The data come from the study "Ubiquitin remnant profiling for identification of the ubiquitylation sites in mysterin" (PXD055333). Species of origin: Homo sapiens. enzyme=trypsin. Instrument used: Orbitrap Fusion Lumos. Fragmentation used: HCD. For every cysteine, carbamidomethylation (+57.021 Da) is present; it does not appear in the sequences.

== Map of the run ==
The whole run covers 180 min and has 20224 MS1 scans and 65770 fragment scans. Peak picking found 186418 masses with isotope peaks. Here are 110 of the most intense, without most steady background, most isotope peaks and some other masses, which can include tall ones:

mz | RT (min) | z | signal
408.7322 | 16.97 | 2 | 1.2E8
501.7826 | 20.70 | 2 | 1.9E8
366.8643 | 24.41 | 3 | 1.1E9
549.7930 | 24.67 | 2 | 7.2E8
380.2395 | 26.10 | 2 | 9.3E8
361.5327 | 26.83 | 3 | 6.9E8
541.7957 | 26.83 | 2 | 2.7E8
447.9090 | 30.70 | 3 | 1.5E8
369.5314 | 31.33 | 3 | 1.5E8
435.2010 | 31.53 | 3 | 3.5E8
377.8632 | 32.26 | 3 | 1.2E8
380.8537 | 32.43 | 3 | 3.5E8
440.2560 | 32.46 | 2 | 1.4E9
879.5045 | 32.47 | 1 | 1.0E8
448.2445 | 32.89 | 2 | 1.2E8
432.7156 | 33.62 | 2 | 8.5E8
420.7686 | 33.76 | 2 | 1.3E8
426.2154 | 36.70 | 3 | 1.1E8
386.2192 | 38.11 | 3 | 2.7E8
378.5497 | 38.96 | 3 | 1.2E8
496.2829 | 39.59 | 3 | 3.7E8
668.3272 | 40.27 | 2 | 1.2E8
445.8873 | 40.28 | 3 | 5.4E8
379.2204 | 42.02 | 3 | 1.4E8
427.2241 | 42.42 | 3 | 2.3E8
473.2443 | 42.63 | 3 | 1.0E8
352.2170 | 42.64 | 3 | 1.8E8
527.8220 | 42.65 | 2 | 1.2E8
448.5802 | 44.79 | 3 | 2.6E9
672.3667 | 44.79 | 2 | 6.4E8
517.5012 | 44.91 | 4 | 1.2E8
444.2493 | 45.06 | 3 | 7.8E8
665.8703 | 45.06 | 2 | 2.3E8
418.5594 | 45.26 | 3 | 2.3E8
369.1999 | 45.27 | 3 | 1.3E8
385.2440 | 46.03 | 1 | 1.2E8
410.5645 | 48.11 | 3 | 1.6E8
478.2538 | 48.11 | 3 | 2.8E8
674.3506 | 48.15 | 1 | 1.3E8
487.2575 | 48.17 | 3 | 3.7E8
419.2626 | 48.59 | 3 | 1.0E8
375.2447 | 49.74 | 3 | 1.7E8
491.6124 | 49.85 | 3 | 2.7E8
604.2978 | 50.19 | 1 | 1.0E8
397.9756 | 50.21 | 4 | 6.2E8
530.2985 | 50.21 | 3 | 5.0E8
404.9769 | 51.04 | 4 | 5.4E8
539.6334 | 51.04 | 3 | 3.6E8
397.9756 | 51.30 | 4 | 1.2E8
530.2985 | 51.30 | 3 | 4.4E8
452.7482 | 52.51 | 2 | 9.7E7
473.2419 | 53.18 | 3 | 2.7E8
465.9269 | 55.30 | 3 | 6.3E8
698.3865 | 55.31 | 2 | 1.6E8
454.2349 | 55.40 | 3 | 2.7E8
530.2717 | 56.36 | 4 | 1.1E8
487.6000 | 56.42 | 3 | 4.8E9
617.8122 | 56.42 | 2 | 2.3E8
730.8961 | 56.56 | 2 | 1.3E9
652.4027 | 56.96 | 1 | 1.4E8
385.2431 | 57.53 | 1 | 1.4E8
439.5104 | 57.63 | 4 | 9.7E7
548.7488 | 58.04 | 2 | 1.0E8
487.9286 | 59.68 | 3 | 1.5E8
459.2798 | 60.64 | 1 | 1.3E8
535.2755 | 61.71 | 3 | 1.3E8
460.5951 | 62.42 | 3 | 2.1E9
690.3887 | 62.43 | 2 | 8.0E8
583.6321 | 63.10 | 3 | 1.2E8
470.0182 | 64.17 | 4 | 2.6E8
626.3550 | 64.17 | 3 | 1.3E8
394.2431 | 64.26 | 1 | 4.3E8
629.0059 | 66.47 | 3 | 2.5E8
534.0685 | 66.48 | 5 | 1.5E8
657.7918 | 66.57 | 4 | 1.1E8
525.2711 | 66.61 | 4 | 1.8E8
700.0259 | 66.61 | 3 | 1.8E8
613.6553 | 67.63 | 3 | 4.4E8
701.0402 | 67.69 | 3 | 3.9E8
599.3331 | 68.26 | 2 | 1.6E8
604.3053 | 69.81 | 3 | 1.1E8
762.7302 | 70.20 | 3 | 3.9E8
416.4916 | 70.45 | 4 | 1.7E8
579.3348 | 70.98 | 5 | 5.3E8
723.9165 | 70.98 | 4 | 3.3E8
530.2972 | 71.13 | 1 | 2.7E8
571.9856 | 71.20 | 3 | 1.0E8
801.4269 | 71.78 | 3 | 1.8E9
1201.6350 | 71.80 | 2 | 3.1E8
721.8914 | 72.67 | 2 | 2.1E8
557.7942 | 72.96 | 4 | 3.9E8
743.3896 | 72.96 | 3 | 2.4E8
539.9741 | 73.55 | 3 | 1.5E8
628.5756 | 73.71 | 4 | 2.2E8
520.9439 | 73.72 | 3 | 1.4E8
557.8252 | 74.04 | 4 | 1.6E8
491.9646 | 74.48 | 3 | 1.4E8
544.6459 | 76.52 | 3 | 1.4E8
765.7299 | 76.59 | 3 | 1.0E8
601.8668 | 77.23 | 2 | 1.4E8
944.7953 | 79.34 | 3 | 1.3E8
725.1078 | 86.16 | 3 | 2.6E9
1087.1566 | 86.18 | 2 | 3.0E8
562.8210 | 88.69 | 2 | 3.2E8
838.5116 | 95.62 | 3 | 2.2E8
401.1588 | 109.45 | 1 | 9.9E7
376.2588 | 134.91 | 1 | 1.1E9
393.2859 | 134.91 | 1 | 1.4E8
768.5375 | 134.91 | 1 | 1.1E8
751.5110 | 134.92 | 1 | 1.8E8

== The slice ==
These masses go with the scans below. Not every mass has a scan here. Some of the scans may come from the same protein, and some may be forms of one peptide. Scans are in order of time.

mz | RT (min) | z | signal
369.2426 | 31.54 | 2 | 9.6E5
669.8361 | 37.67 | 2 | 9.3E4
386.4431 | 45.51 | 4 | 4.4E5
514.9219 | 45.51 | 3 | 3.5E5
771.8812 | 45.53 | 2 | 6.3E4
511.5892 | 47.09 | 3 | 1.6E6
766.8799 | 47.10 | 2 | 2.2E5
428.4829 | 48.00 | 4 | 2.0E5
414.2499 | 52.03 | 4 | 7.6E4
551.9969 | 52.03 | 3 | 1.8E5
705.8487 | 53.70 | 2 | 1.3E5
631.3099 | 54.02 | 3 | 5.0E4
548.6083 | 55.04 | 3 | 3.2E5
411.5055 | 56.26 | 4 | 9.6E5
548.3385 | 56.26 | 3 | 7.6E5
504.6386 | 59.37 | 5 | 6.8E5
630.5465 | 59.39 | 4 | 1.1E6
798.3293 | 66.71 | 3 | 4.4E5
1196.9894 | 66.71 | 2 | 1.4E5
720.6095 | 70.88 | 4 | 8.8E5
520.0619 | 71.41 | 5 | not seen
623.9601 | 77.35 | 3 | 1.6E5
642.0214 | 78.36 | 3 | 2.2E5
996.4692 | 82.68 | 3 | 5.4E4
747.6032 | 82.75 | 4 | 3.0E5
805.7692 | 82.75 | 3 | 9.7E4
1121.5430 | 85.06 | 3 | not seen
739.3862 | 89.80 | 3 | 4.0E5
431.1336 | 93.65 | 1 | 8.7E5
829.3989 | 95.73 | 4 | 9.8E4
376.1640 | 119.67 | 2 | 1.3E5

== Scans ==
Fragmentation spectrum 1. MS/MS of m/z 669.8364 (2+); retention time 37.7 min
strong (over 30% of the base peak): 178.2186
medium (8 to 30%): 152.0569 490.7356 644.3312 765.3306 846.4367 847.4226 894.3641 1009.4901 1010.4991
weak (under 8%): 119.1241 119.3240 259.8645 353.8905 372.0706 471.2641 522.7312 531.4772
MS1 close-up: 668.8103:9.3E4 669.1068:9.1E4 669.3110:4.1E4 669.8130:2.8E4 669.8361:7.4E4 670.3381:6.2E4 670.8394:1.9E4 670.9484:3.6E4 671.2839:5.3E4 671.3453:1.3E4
Candidate: SK[+114.0429]YTTPSGEVR (confidence 90%)
Peaks accounted for: y6 644.3312; y9 isotope 1010.4991; y9 1009.4901; y8 846.4367

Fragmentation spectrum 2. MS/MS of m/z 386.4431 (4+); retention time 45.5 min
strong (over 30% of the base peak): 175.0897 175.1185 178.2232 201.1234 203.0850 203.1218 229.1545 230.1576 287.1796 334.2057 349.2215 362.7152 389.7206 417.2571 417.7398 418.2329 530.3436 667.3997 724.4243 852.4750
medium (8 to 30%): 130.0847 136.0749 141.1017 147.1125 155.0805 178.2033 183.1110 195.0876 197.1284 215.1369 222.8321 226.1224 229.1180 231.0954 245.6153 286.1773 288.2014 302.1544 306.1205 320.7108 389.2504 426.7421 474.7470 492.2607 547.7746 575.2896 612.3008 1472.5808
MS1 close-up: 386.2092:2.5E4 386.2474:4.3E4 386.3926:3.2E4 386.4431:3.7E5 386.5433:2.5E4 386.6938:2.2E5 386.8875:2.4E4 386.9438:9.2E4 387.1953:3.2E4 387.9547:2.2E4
Candidate: AMVEEMQGHLK[+114.0429]R (confidence 99%)
Peaks accounted for: a2 175.0897; y5 724.4243; y1 175.1185; y3 530.3436; int. VE-CO 201.1234; b2 203.0850; y2 417.2571; y6-NH3++ 418.2329; y5++ 362.7152; y4 667.3997; y4++ 334.2057; y6 852.4750; int. VE 229.1180; y7++ 492.2607; y8-H2O++ 547.7746; b3 302.1544; y6++ 426.7421; y9-H2O++ 612.3008; int. GH 195.0876

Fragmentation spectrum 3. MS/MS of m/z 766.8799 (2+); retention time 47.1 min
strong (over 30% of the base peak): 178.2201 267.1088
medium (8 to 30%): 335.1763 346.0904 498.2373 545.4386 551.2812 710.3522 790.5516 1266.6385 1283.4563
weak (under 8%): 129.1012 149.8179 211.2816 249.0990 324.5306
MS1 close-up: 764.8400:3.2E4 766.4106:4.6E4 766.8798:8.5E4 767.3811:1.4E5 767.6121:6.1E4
Candidate: HEAEK[+114.0429]LAAAYGMK (confidence 90%)
Peaks accounted for: b2 267.1088; y11 1266.6385; y4 498.2373; y3 335.1763; b2-H2O 249.0990; y1-H2O 129.1012

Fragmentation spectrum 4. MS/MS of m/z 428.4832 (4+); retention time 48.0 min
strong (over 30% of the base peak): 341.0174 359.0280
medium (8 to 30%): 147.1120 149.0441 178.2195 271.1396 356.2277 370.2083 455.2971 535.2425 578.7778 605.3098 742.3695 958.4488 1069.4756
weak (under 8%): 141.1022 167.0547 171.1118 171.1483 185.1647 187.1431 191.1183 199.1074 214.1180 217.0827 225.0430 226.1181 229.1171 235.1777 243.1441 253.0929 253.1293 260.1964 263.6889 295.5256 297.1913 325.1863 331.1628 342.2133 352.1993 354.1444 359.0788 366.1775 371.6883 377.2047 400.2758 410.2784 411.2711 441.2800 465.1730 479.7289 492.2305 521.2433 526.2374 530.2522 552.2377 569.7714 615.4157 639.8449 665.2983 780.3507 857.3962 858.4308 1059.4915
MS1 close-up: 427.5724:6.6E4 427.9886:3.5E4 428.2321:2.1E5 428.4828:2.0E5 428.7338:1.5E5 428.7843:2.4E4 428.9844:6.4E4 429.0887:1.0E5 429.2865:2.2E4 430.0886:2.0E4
Candidate: no reliable match

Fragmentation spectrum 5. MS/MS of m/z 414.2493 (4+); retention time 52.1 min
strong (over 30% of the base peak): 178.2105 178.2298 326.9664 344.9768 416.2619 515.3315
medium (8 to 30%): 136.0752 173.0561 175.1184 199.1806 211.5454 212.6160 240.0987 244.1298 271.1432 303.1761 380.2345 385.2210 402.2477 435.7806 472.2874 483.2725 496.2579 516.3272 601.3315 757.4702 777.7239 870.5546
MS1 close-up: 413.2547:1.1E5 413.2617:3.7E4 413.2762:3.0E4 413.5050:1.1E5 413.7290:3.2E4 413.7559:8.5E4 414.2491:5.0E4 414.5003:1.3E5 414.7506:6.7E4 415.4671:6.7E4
Candidate: KQQQLSALK[+114.0429]VLQR (confidence 99%)
Peaks accounted for: y3 416.2619; y4 515.3315; y5 757.4702; y1 175.1184; b4-NH3 496.2579; y2 303.1761; b3 385.2210; y6++ 435.7806; y6 870.5546

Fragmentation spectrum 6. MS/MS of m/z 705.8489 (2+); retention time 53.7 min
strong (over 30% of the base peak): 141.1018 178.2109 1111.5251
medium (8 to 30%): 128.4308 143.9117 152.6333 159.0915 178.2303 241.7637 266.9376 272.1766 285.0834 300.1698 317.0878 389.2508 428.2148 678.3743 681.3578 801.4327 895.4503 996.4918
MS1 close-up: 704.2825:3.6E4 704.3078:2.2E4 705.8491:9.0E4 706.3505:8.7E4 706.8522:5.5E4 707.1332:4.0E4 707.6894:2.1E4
Candidate: LWDTDVEYK[+114.0429]K (confidence 75%) or LWDTDVEYKK[+114.0429] (confidence 25%)
The site of the modification is ambiguous.
Peaks accounted for (first sequence): y8 1111.5251; b2 300.1698; y7 996.4918; a2 272.1766; y6 895.4503; y4 681.3578; y2 389.2508; immonium W 159.0915

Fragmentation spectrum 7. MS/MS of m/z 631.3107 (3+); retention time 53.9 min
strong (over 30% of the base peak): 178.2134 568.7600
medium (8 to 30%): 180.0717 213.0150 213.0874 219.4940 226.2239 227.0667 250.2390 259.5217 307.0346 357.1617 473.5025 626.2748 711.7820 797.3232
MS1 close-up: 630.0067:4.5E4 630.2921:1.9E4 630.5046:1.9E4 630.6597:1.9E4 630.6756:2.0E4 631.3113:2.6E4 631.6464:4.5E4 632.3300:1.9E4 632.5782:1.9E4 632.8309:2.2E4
Candidate: ETALLIDPK[+114.0429]NSCSSSR (confidence 60%)
Peaks accounted for: y9++ 568.7600; y10++ 626.2748; y7 797.3232; b2-H2O 213.0874

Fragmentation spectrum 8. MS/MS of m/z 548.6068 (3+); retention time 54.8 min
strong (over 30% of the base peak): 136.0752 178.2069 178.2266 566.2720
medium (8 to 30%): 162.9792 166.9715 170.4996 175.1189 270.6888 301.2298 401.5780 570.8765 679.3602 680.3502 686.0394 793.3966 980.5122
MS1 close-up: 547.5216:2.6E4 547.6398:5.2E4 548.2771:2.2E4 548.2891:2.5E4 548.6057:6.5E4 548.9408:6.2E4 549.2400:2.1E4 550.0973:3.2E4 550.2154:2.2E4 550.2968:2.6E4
Candidate: HDGK[+114.0429]LWNLNNYR (confidence 90%)
Peaks accounted for: y4 566.2720; immonium Y 136.0752; y5 679.3602; y6 793.3966; y1 175.1189

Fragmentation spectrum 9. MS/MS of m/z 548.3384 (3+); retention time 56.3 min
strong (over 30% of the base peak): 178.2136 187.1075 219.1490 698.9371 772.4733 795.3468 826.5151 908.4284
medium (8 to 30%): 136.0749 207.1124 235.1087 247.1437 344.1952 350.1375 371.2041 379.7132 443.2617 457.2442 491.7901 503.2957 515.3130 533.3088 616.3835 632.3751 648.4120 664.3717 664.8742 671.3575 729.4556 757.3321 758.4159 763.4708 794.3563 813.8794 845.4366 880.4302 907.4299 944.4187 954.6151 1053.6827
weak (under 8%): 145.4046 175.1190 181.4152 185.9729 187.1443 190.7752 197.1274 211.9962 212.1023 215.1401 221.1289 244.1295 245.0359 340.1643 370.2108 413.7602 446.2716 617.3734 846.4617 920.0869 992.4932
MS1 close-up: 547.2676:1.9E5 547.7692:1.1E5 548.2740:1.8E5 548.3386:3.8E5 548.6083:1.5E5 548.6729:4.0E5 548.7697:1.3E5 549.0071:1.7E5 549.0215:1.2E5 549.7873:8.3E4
Candidate: VFTK[+114.0429]VKPLLQVTR (confidence 99%)
Peaks accounted for: y11++ 698.9371; y7 826.5151; a2 219.1490; y12++ 772.4733; y8 954.6151; y9 1053.6827; y10++ 648.4120; y5 616.3835; y4 503.2957; int. TK[+114.0429]V 443.2617; b2 247.1437; y12-H2O++ 763.4708; y6 729.4556; y12+++ 515.3130; y1 175.1190; y7++ 413.7602

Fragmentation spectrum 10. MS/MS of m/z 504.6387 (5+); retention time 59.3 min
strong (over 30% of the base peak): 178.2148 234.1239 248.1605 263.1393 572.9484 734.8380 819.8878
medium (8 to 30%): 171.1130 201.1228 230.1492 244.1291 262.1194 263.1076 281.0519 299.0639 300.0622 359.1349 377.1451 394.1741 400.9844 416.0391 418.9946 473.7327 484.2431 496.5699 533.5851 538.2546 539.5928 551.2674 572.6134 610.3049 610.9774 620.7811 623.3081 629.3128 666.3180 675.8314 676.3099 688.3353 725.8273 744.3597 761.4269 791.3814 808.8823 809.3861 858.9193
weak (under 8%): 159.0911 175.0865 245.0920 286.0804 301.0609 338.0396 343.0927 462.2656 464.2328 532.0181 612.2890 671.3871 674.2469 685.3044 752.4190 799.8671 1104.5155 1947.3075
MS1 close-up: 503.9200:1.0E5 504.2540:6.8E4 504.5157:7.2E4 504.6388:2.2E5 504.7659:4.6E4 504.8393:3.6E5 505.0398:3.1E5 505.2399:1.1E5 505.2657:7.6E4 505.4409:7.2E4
Candidate: NFDQEGLVEHCK[+114.0429]LFHSTDTK (confidence 99%)
Peaks accounted for: y2 248.1605; y13+++ isotope 572.9484; a2 234.1239; y13+++ 572.6134; y15+++ 629.3128; y11++ 744.3597; y5 551.2674; y12+++ 539.5928; b2 262.1194; y6 688.3353; b3 377.1451; y12++ isotope 809.3861; y2-H2O 230.1492; b3-H2O 359.1349; y10++ 675.8314; y12++ 808.8823; y14+++ 610.3049; y11+++ 496.5699; y4 464.2328; y12-H2O++ 799.8671; b6-NH3 674.2469; b2-NH3 245.0920

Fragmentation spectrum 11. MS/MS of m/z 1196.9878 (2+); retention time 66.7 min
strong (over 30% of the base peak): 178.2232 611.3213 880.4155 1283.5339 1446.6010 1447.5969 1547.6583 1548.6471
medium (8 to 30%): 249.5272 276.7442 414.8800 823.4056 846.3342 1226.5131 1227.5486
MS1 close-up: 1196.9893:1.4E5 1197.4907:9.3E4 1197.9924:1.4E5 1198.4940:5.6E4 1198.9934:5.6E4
Candidate: [+42.0106]-MDGEEK[+114.0429]TYGGCEGPDAMYVK (confidence 90%)
Peaks accounted for: y12 1283.5339; y13 isotope 1447.5969; y14 1547.6583; y13 1446.6010; y5 611.3213; y8 880.4155; y11 1226.5131; b6 846.3342; y7 823.4056

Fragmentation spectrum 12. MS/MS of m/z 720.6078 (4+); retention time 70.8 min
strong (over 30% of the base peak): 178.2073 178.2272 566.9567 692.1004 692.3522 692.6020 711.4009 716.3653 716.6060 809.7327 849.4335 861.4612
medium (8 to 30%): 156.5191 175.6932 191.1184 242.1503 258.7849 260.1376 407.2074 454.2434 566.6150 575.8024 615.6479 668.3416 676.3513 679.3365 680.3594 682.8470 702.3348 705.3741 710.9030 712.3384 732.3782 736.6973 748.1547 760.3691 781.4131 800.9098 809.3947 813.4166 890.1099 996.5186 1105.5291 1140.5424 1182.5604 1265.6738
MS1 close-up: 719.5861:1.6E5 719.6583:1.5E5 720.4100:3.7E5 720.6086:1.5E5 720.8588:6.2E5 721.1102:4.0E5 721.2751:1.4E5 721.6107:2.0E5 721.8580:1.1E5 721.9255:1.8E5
Candidate: NPK[+114.0429]FASEFFPHVVDVTHHEDALTK (confidence 99%)
Peaks accounted for: y23++++ isotope 692.3522; y23++++ 2nd isotope 692.6020; y15++ 849.4335; y23++++ 692.1004; y21+++ isotope 809.7327; prec-NH3++++ 716.3653; y7 813.4166; y19+++ 736.6973; y20+++ 760.3691; y7++ 407.2074; y15+++ 566.6150; y14++ 800.9098; y22+++ 890.1099; y12++ 682.8470; y21+++ 809.3947; y10++ 575.8024; y13++ 732.3782; b9 1182.5604; y6 676.3513; y17++ 996.5186; y16+++ 615.6479; b3 454.2434

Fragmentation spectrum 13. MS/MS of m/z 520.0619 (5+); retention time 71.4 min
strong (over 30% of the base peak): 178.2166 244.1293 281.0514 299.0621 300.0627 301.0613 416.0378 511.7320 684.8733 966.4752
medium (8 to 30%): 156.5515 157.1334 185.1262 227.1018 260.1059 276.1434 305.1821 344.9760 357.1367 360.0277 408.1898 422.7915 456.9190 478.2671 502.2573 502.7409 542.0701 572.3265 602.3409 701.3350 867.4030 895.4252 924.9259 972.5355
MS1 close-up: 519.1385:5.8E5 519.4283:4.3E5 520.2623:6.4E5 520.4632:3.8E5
Candidate: AAVMHDILDMMPEGIK[+114.0429]QNK[+114.0429]AR (confidence 35%)
Peaks accounted for: y10++ 684.8733; b9 966.4752; y6 972.5355; y10+++ 456.9190; y4 602.3409

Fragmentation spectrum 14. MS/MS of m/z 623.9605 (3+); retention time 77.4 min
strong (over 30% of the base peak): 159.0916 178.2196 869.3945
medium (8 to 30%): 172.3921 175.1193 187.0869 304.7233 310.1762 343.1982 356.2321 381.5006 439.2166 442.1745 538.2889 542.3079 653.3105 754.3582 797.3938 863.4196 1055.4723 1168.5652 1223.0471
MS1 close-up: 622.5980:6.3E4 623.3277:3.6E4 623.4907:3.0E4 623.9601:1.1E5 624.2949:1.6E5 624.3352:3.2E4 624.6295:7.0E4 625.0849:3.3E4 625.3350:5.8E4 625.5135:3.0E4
Candidate: DGTWK[+114.0429]LWDTDVEYK (confidence 99%)
Peaks accounted for: y7 869.3945; immonium W 159.0916; y6 754.3582; y8 1055.4723; y2 310.1762; y5 653.3105; y9 1168.5652; y4 538.2889; int. WK[+114.0429]L 542.3079; b4-H2O 442.1745; y3 439.2166; b6-H2O 797.3938; int. K[+114.0429]L 356.2321

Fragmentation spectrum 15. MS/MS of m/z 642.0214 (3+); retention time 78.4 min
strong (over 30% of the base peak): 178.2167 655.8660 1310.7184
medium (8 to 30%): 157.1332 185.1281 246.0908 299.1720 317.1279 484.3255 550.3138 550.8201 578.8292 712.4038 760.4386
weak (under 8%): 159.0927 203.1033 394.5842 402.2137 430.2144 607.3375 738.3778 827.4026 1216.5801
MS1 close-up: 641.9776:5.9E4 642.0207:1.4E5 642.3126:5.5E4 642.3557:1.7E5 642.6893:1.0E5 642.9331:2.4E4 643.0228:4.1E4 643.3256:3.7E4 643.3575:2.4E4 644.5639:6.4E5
Candidate: ALNMAIPGGPK[+114.0429]FEPLVR (confidence 99%)
Peaks accounted for: y11++ 655.8660; y11 1310.7184; int. NMA 317.1279; a2 157.1332; int. NM 246.0908; y12++ 712.4038; y4 484.3255; b2 185.1281; y9++ 578.8292; b3 299.1720; y8++ isotope 550.8201; y8++ 550.3138; y6 760.4386; y10++ 607.3375; b4 430.2144

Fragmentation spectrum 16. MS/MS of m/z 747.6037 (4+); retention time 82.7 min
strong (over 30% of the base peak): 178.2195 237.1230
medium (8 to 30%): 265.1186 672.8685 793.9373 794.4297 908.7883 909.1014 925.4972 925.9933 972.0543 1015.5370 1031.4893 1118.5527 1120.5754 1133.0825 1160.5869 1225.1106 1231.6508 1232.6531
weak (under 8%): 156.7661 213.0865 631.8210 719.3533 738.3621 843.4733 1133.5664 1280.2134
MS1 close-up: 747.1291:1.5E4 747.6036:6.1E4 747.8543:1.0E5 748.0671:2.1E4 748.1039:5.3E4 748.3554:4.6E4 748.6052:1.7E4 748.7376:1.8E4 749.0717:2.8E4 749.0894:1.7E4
Candidate: TYGGCEGPDAMYVK[+114.0429]LISSDGHEFIVK (confidence 90%)
Peaks accounted for: a2 237.1230; y10 1118.5527; b2 265.1186; y13++ 793.9373; y20++ 1160.5869; y11 isotope 1232.6531; y11 1231.6508; y12++ 672.8685; y21++ 1225.1106; y14++ 843.4733; int. PD 213.0865

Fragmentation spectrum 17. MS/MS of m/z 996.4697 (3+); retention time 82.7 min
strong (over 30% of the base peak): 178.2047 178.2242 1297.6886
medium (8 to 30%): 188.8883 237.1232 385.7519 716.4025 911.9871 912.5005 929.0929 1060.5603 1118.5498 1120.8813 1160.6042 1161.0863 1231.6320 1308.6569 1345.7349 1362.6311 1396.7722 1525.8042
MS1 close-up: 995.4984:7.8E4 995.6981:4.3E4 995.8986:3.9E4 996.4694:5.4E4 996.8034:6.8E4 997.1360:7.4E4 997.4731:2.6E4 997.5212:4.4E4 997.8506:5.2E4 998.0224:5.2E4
Same neutral mass as scan 16, in a different charge state and at about the same time. Shared peaks include that scan's y10, y11 and y20++.
Candidate: TYGGCEGPDAMYVK[+114.0429]LISSDGHEFIVK (confidence 60%)
Peaks accounted for: y10 1118.5498; a2 237.1232; b24-H2O++ 1362.6311; y11 1231.6320; y20++ 1160.6042

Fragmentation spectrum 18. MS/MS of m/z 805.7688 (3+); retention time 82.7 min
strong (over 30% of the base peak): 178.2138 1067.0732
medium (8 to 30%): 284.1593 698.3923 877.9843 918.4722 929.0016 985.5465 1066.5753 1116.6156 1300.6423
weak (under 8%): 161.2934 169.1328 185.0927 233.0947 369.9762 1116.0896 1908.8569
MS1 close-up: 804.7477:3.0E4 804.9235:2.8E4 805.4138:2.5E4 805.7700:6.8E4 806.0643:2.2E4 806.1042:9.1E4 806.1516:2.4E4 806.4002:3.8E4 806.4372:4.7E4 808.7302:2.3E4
Candidate: SPVYLTVLK[+114.0429]HGDGTTLDIMLK (confidence 55%)
Peaks accounted for: y18++ isotope 1067.0732; y18++ 1066.5753; b3 284.1593; y12 1300.6423; y15++ 877.9843; y19++ 1116.0896; b2 185.0927

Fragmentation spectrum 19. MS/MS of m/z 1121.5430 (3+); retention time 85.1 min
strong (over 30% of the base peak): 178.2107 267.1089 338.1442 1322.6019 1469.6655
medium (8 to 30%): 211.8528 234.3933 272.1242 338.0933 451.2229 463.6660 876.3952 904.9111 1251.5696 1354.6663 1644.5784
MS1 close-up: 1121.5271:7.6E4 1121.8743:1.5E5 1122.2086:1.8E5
Candidate: EHALTSGTIK[+114.0429]AMLSGPGQFAENETNEVNFR (confidence 90%)
Peaks accounted for: y11 1322.6019; y12 1469.6655; b3 338.1442; b2 267.1089; y16++ 904.9111; y10 1251.5696; y15++ 876.3952; b12 1354.6663; b4 451.2229

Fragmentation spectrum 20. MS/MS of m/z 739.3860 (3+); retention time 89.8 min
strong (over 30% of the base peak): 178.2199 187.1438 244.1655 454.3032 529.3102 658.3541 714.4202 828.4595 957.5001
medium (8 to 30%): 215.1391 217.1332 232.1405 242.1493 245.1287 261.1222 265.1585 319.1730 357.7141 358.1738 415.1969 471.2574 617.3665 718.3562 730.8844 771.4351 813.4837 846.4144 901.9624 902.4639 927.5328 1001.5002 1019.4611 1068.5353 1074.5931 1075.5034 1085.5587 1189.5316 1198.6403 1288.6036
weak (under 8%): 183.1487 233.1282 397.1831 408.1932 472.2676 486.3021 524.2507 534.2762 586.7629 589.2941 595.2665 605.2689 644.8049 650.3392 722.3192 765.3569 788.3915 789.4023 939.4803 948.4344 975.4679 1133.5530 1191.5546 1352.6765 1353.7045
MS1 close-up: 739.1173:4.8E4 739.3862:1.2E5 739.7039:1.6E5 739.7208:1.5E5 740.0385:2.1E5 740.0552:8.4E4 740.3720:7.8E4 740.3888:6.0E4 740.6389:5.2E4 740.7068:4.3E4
Candidate: TLPFYK[+114.0429]DYFNVPYPLPK (confidence 99%)
Peaks accounted for: y6 714.4202; a2 187.1438; y4 454.3032; y2 244.1655; y15++ 1001.5002; y6++ 357.7141; y8 927.5328; b2 215.1391; int. PYPL 471.2574; y5 617.3665; y7 813.4837; y9 1074.5931; int. PYP 358.1738; y11 1352.6765; y12-NH3++ 789.4023; int. YFNV 524.2507; int. PFY 408.1932; int. PFYK[+114.0429]D 765.3569
Further peaks fit a co-eluting peptide: GGAQTPLYCALQEGIEPLSGR, charge 3, m/z 739.70; its peaks: y2 232.1405; y3 319.1730; b5 415.1969; y5 529.3102; y6 658.3541; y7 771.4351; b8 788.3915; y8 828.4595; y9 957.5001; b10 1019.4611; y10 1085.5587; y11 1198.6403

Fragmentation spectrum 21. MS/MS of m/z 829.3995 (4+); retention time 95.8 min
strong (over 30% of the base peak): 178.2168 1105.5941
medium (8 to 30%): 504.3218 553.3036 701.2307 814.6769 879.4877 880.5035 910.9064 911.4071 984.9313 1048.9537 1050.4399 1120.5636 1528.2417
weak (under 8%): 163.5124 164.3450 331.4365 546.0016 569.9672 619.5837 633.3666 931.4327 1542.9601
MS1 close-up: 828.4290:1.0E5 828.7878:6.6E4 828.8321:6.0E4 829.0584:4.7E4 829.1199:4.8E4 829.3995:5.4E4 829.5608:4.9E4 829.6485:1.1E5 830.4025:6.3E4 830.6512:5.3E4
Candidate: HSVK[+114.0429]SQEPLPDDDEEFELPEFVEPFLK (confidence 90%)
Peaks accounted for: y9 1105.5941; y9++ 553.3036; b15++ isotope 911.4071; y7 879.4877; b9 1120.5636; b17++ 1048.9537; y4 504.3218; b15++ 910.9064; int. PDDDEE 701.2307; y5 633.3666

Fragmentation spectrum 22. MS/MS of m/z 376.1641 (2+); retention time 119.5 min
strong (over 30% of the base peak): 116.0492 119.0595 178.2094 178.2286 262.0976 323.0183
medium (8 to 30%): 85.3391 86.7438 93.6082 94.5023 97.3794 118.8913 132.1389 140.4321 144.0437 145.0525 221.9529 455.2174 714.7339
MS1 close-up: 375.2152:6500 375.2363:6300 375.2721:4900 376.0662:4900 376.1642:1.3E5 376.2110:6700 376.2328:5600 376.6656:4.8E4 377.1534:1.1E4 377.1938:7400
Candidate: no peptide assigned

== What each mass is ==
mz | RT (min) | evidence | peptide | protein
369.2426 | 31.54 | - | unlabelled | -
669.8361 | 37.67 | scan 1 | SK[+114.0429]YTTPSGEVR | NPEPPS (or a close relative)
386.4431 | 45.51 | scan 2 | AMVEEMQGHLK[+114.0429]R | TBL2
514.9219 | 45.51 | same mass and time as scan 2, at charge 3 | AMVEEMQGHLK[+114.0429]R | TBL2
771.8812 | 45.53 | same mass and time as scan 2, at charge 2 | AMVEEMQGHLK[+114.0429]R | TBL2
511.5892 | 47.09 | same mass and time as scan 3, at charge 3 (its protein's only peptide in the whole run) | HEAEK[+114.0429]LAAAYGMK | RAB39B (rests on one peptide)
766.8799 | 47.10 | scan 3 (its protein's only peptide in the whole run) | HEAEK[+114.0429]LAAAYGMK | RAB39B (rests on one peptide)
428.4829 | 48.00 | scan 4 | unlabelled | -
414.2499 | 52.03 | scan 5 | KQQQLSALK[+114.0429]VLQR | MYH10
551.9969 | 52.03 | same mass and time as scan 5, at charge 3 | KQQQLSALK[+114.0429]VLQR | MYH10
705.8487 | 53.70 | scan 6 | LWDTDVEYK[+114.0429]K (site uncertain) | TBL2
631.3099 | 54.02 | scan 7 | ETALLIDPK[+114.0429]NSCSSSR (uncertain) | NPEPPS (or a close relative), if the peptide is right
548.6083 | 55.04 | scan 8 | HDGK[+114.0429]LWNLNNYR | PRPF8
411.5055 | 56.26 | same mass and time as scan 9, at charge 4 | VFTK[+114.0429]VKPLLQVTR | MYH10
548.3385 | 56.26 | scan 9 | VFTK[+114.0429]VKPLLQVTR | MYH10
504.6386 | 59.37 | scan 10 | NFDQEGLVEHCK[+114.0429]LFHSTDTK | RNF114
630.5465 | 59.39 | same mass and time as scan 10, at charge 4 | NFDQEGLVEHCK[+114.0429]LFHSTDTK | RNF114
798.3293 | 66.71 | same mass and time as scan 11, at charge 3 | [+42.0106]-MDGEEK[+114.0429]TYGGCEGPDAMYVK | ELOC
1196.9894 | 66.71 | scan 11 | [+42.0106]-MDGEEK[+114.0429]TYGGCEGPDAMYVK | ELOC
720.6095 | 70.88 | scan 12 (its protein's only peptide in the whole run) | NPK[+114.0429]FASEFFPHVVDVTHHEDALTK | STEAP2 (rests on one peptide)
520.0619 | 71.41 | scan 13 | AAVMHDILDMMPEGIK[+114.0429]QNK[+114.0429]AR (only a guess) | PRPF8, if the peptide is right
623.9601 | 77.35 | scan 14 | DGTWK[+114.0429]LWDTDVEYK | TBL2
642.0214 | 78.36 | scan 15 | ALNMAIPGGPK[+114.0429]FEPLVR | PRPF8
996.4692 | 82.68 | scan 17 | TYGGCEGPDAMYVK[+114.0429]LISSDGHEFIVK (uncertain) | ELOC, if the peptide is right
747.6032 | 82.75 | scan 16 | TYGGCEGPDAMYVK[+114.0429]LISSDGHEFIVK | ELOC
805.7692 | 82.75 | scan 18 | SPVYLTVLK[+114.0429]HGDGTTLDIMLK (uncertain) | NPEPPS, if the peptide is right
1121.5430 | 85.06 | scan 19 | EHALTSGTIK[+114.0429]AMLSGPGQFAENETNEVNFR | ELOC
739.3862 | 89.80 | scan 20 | TLPFYK[+114.0429]DYFNVPYPLPK | NPEPPS (or a close relative)
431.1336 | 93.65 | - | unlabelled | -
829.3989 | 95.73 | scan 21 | HSVK[+114.0429]SQEPLPDDDEEFELPEFVEPFLK | PRPF8
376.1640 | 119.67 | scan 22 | unlabelled | -

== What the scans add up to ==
- Scans 1 and 20: 2 peptides of Puromycin-sensitive aminopeptidase (NPEPPS, P55786). These scans cover residues 162-172 and 288-304 of its 919 residues. Each could also come from a close relative. Scans 7 and 18 may belong here too.
- Scans 2, 6 and 14: 3 peptides of Transducin beta-like protein 2 (TBL2, Q9Y4P3). These scans cover residues 300-314 and 407-418 of its 447 residues.
- Scans 5 and 9: 2 peptides of Myosin-10 (MYH10, P35580). These scans cover residues 809-821 and 837-849 of its 1976 residues.
- Scans 8, 15 and 21: 3 peptides of Pre-mRNA-processing-splicing factor 8 (PRPF8, Q6P2Q9). These scans cover residues 268-284, 363-389 and 1460-1471 of its 2335 residues. Scan 13 may belong here too.
- Scans 11, 16 and 19: 3 peptides of Elongin-C (ELOC, Q15369). These scans cover residues 1-32 and 34-63 of its 112 residues. Scan 17 may belong here too.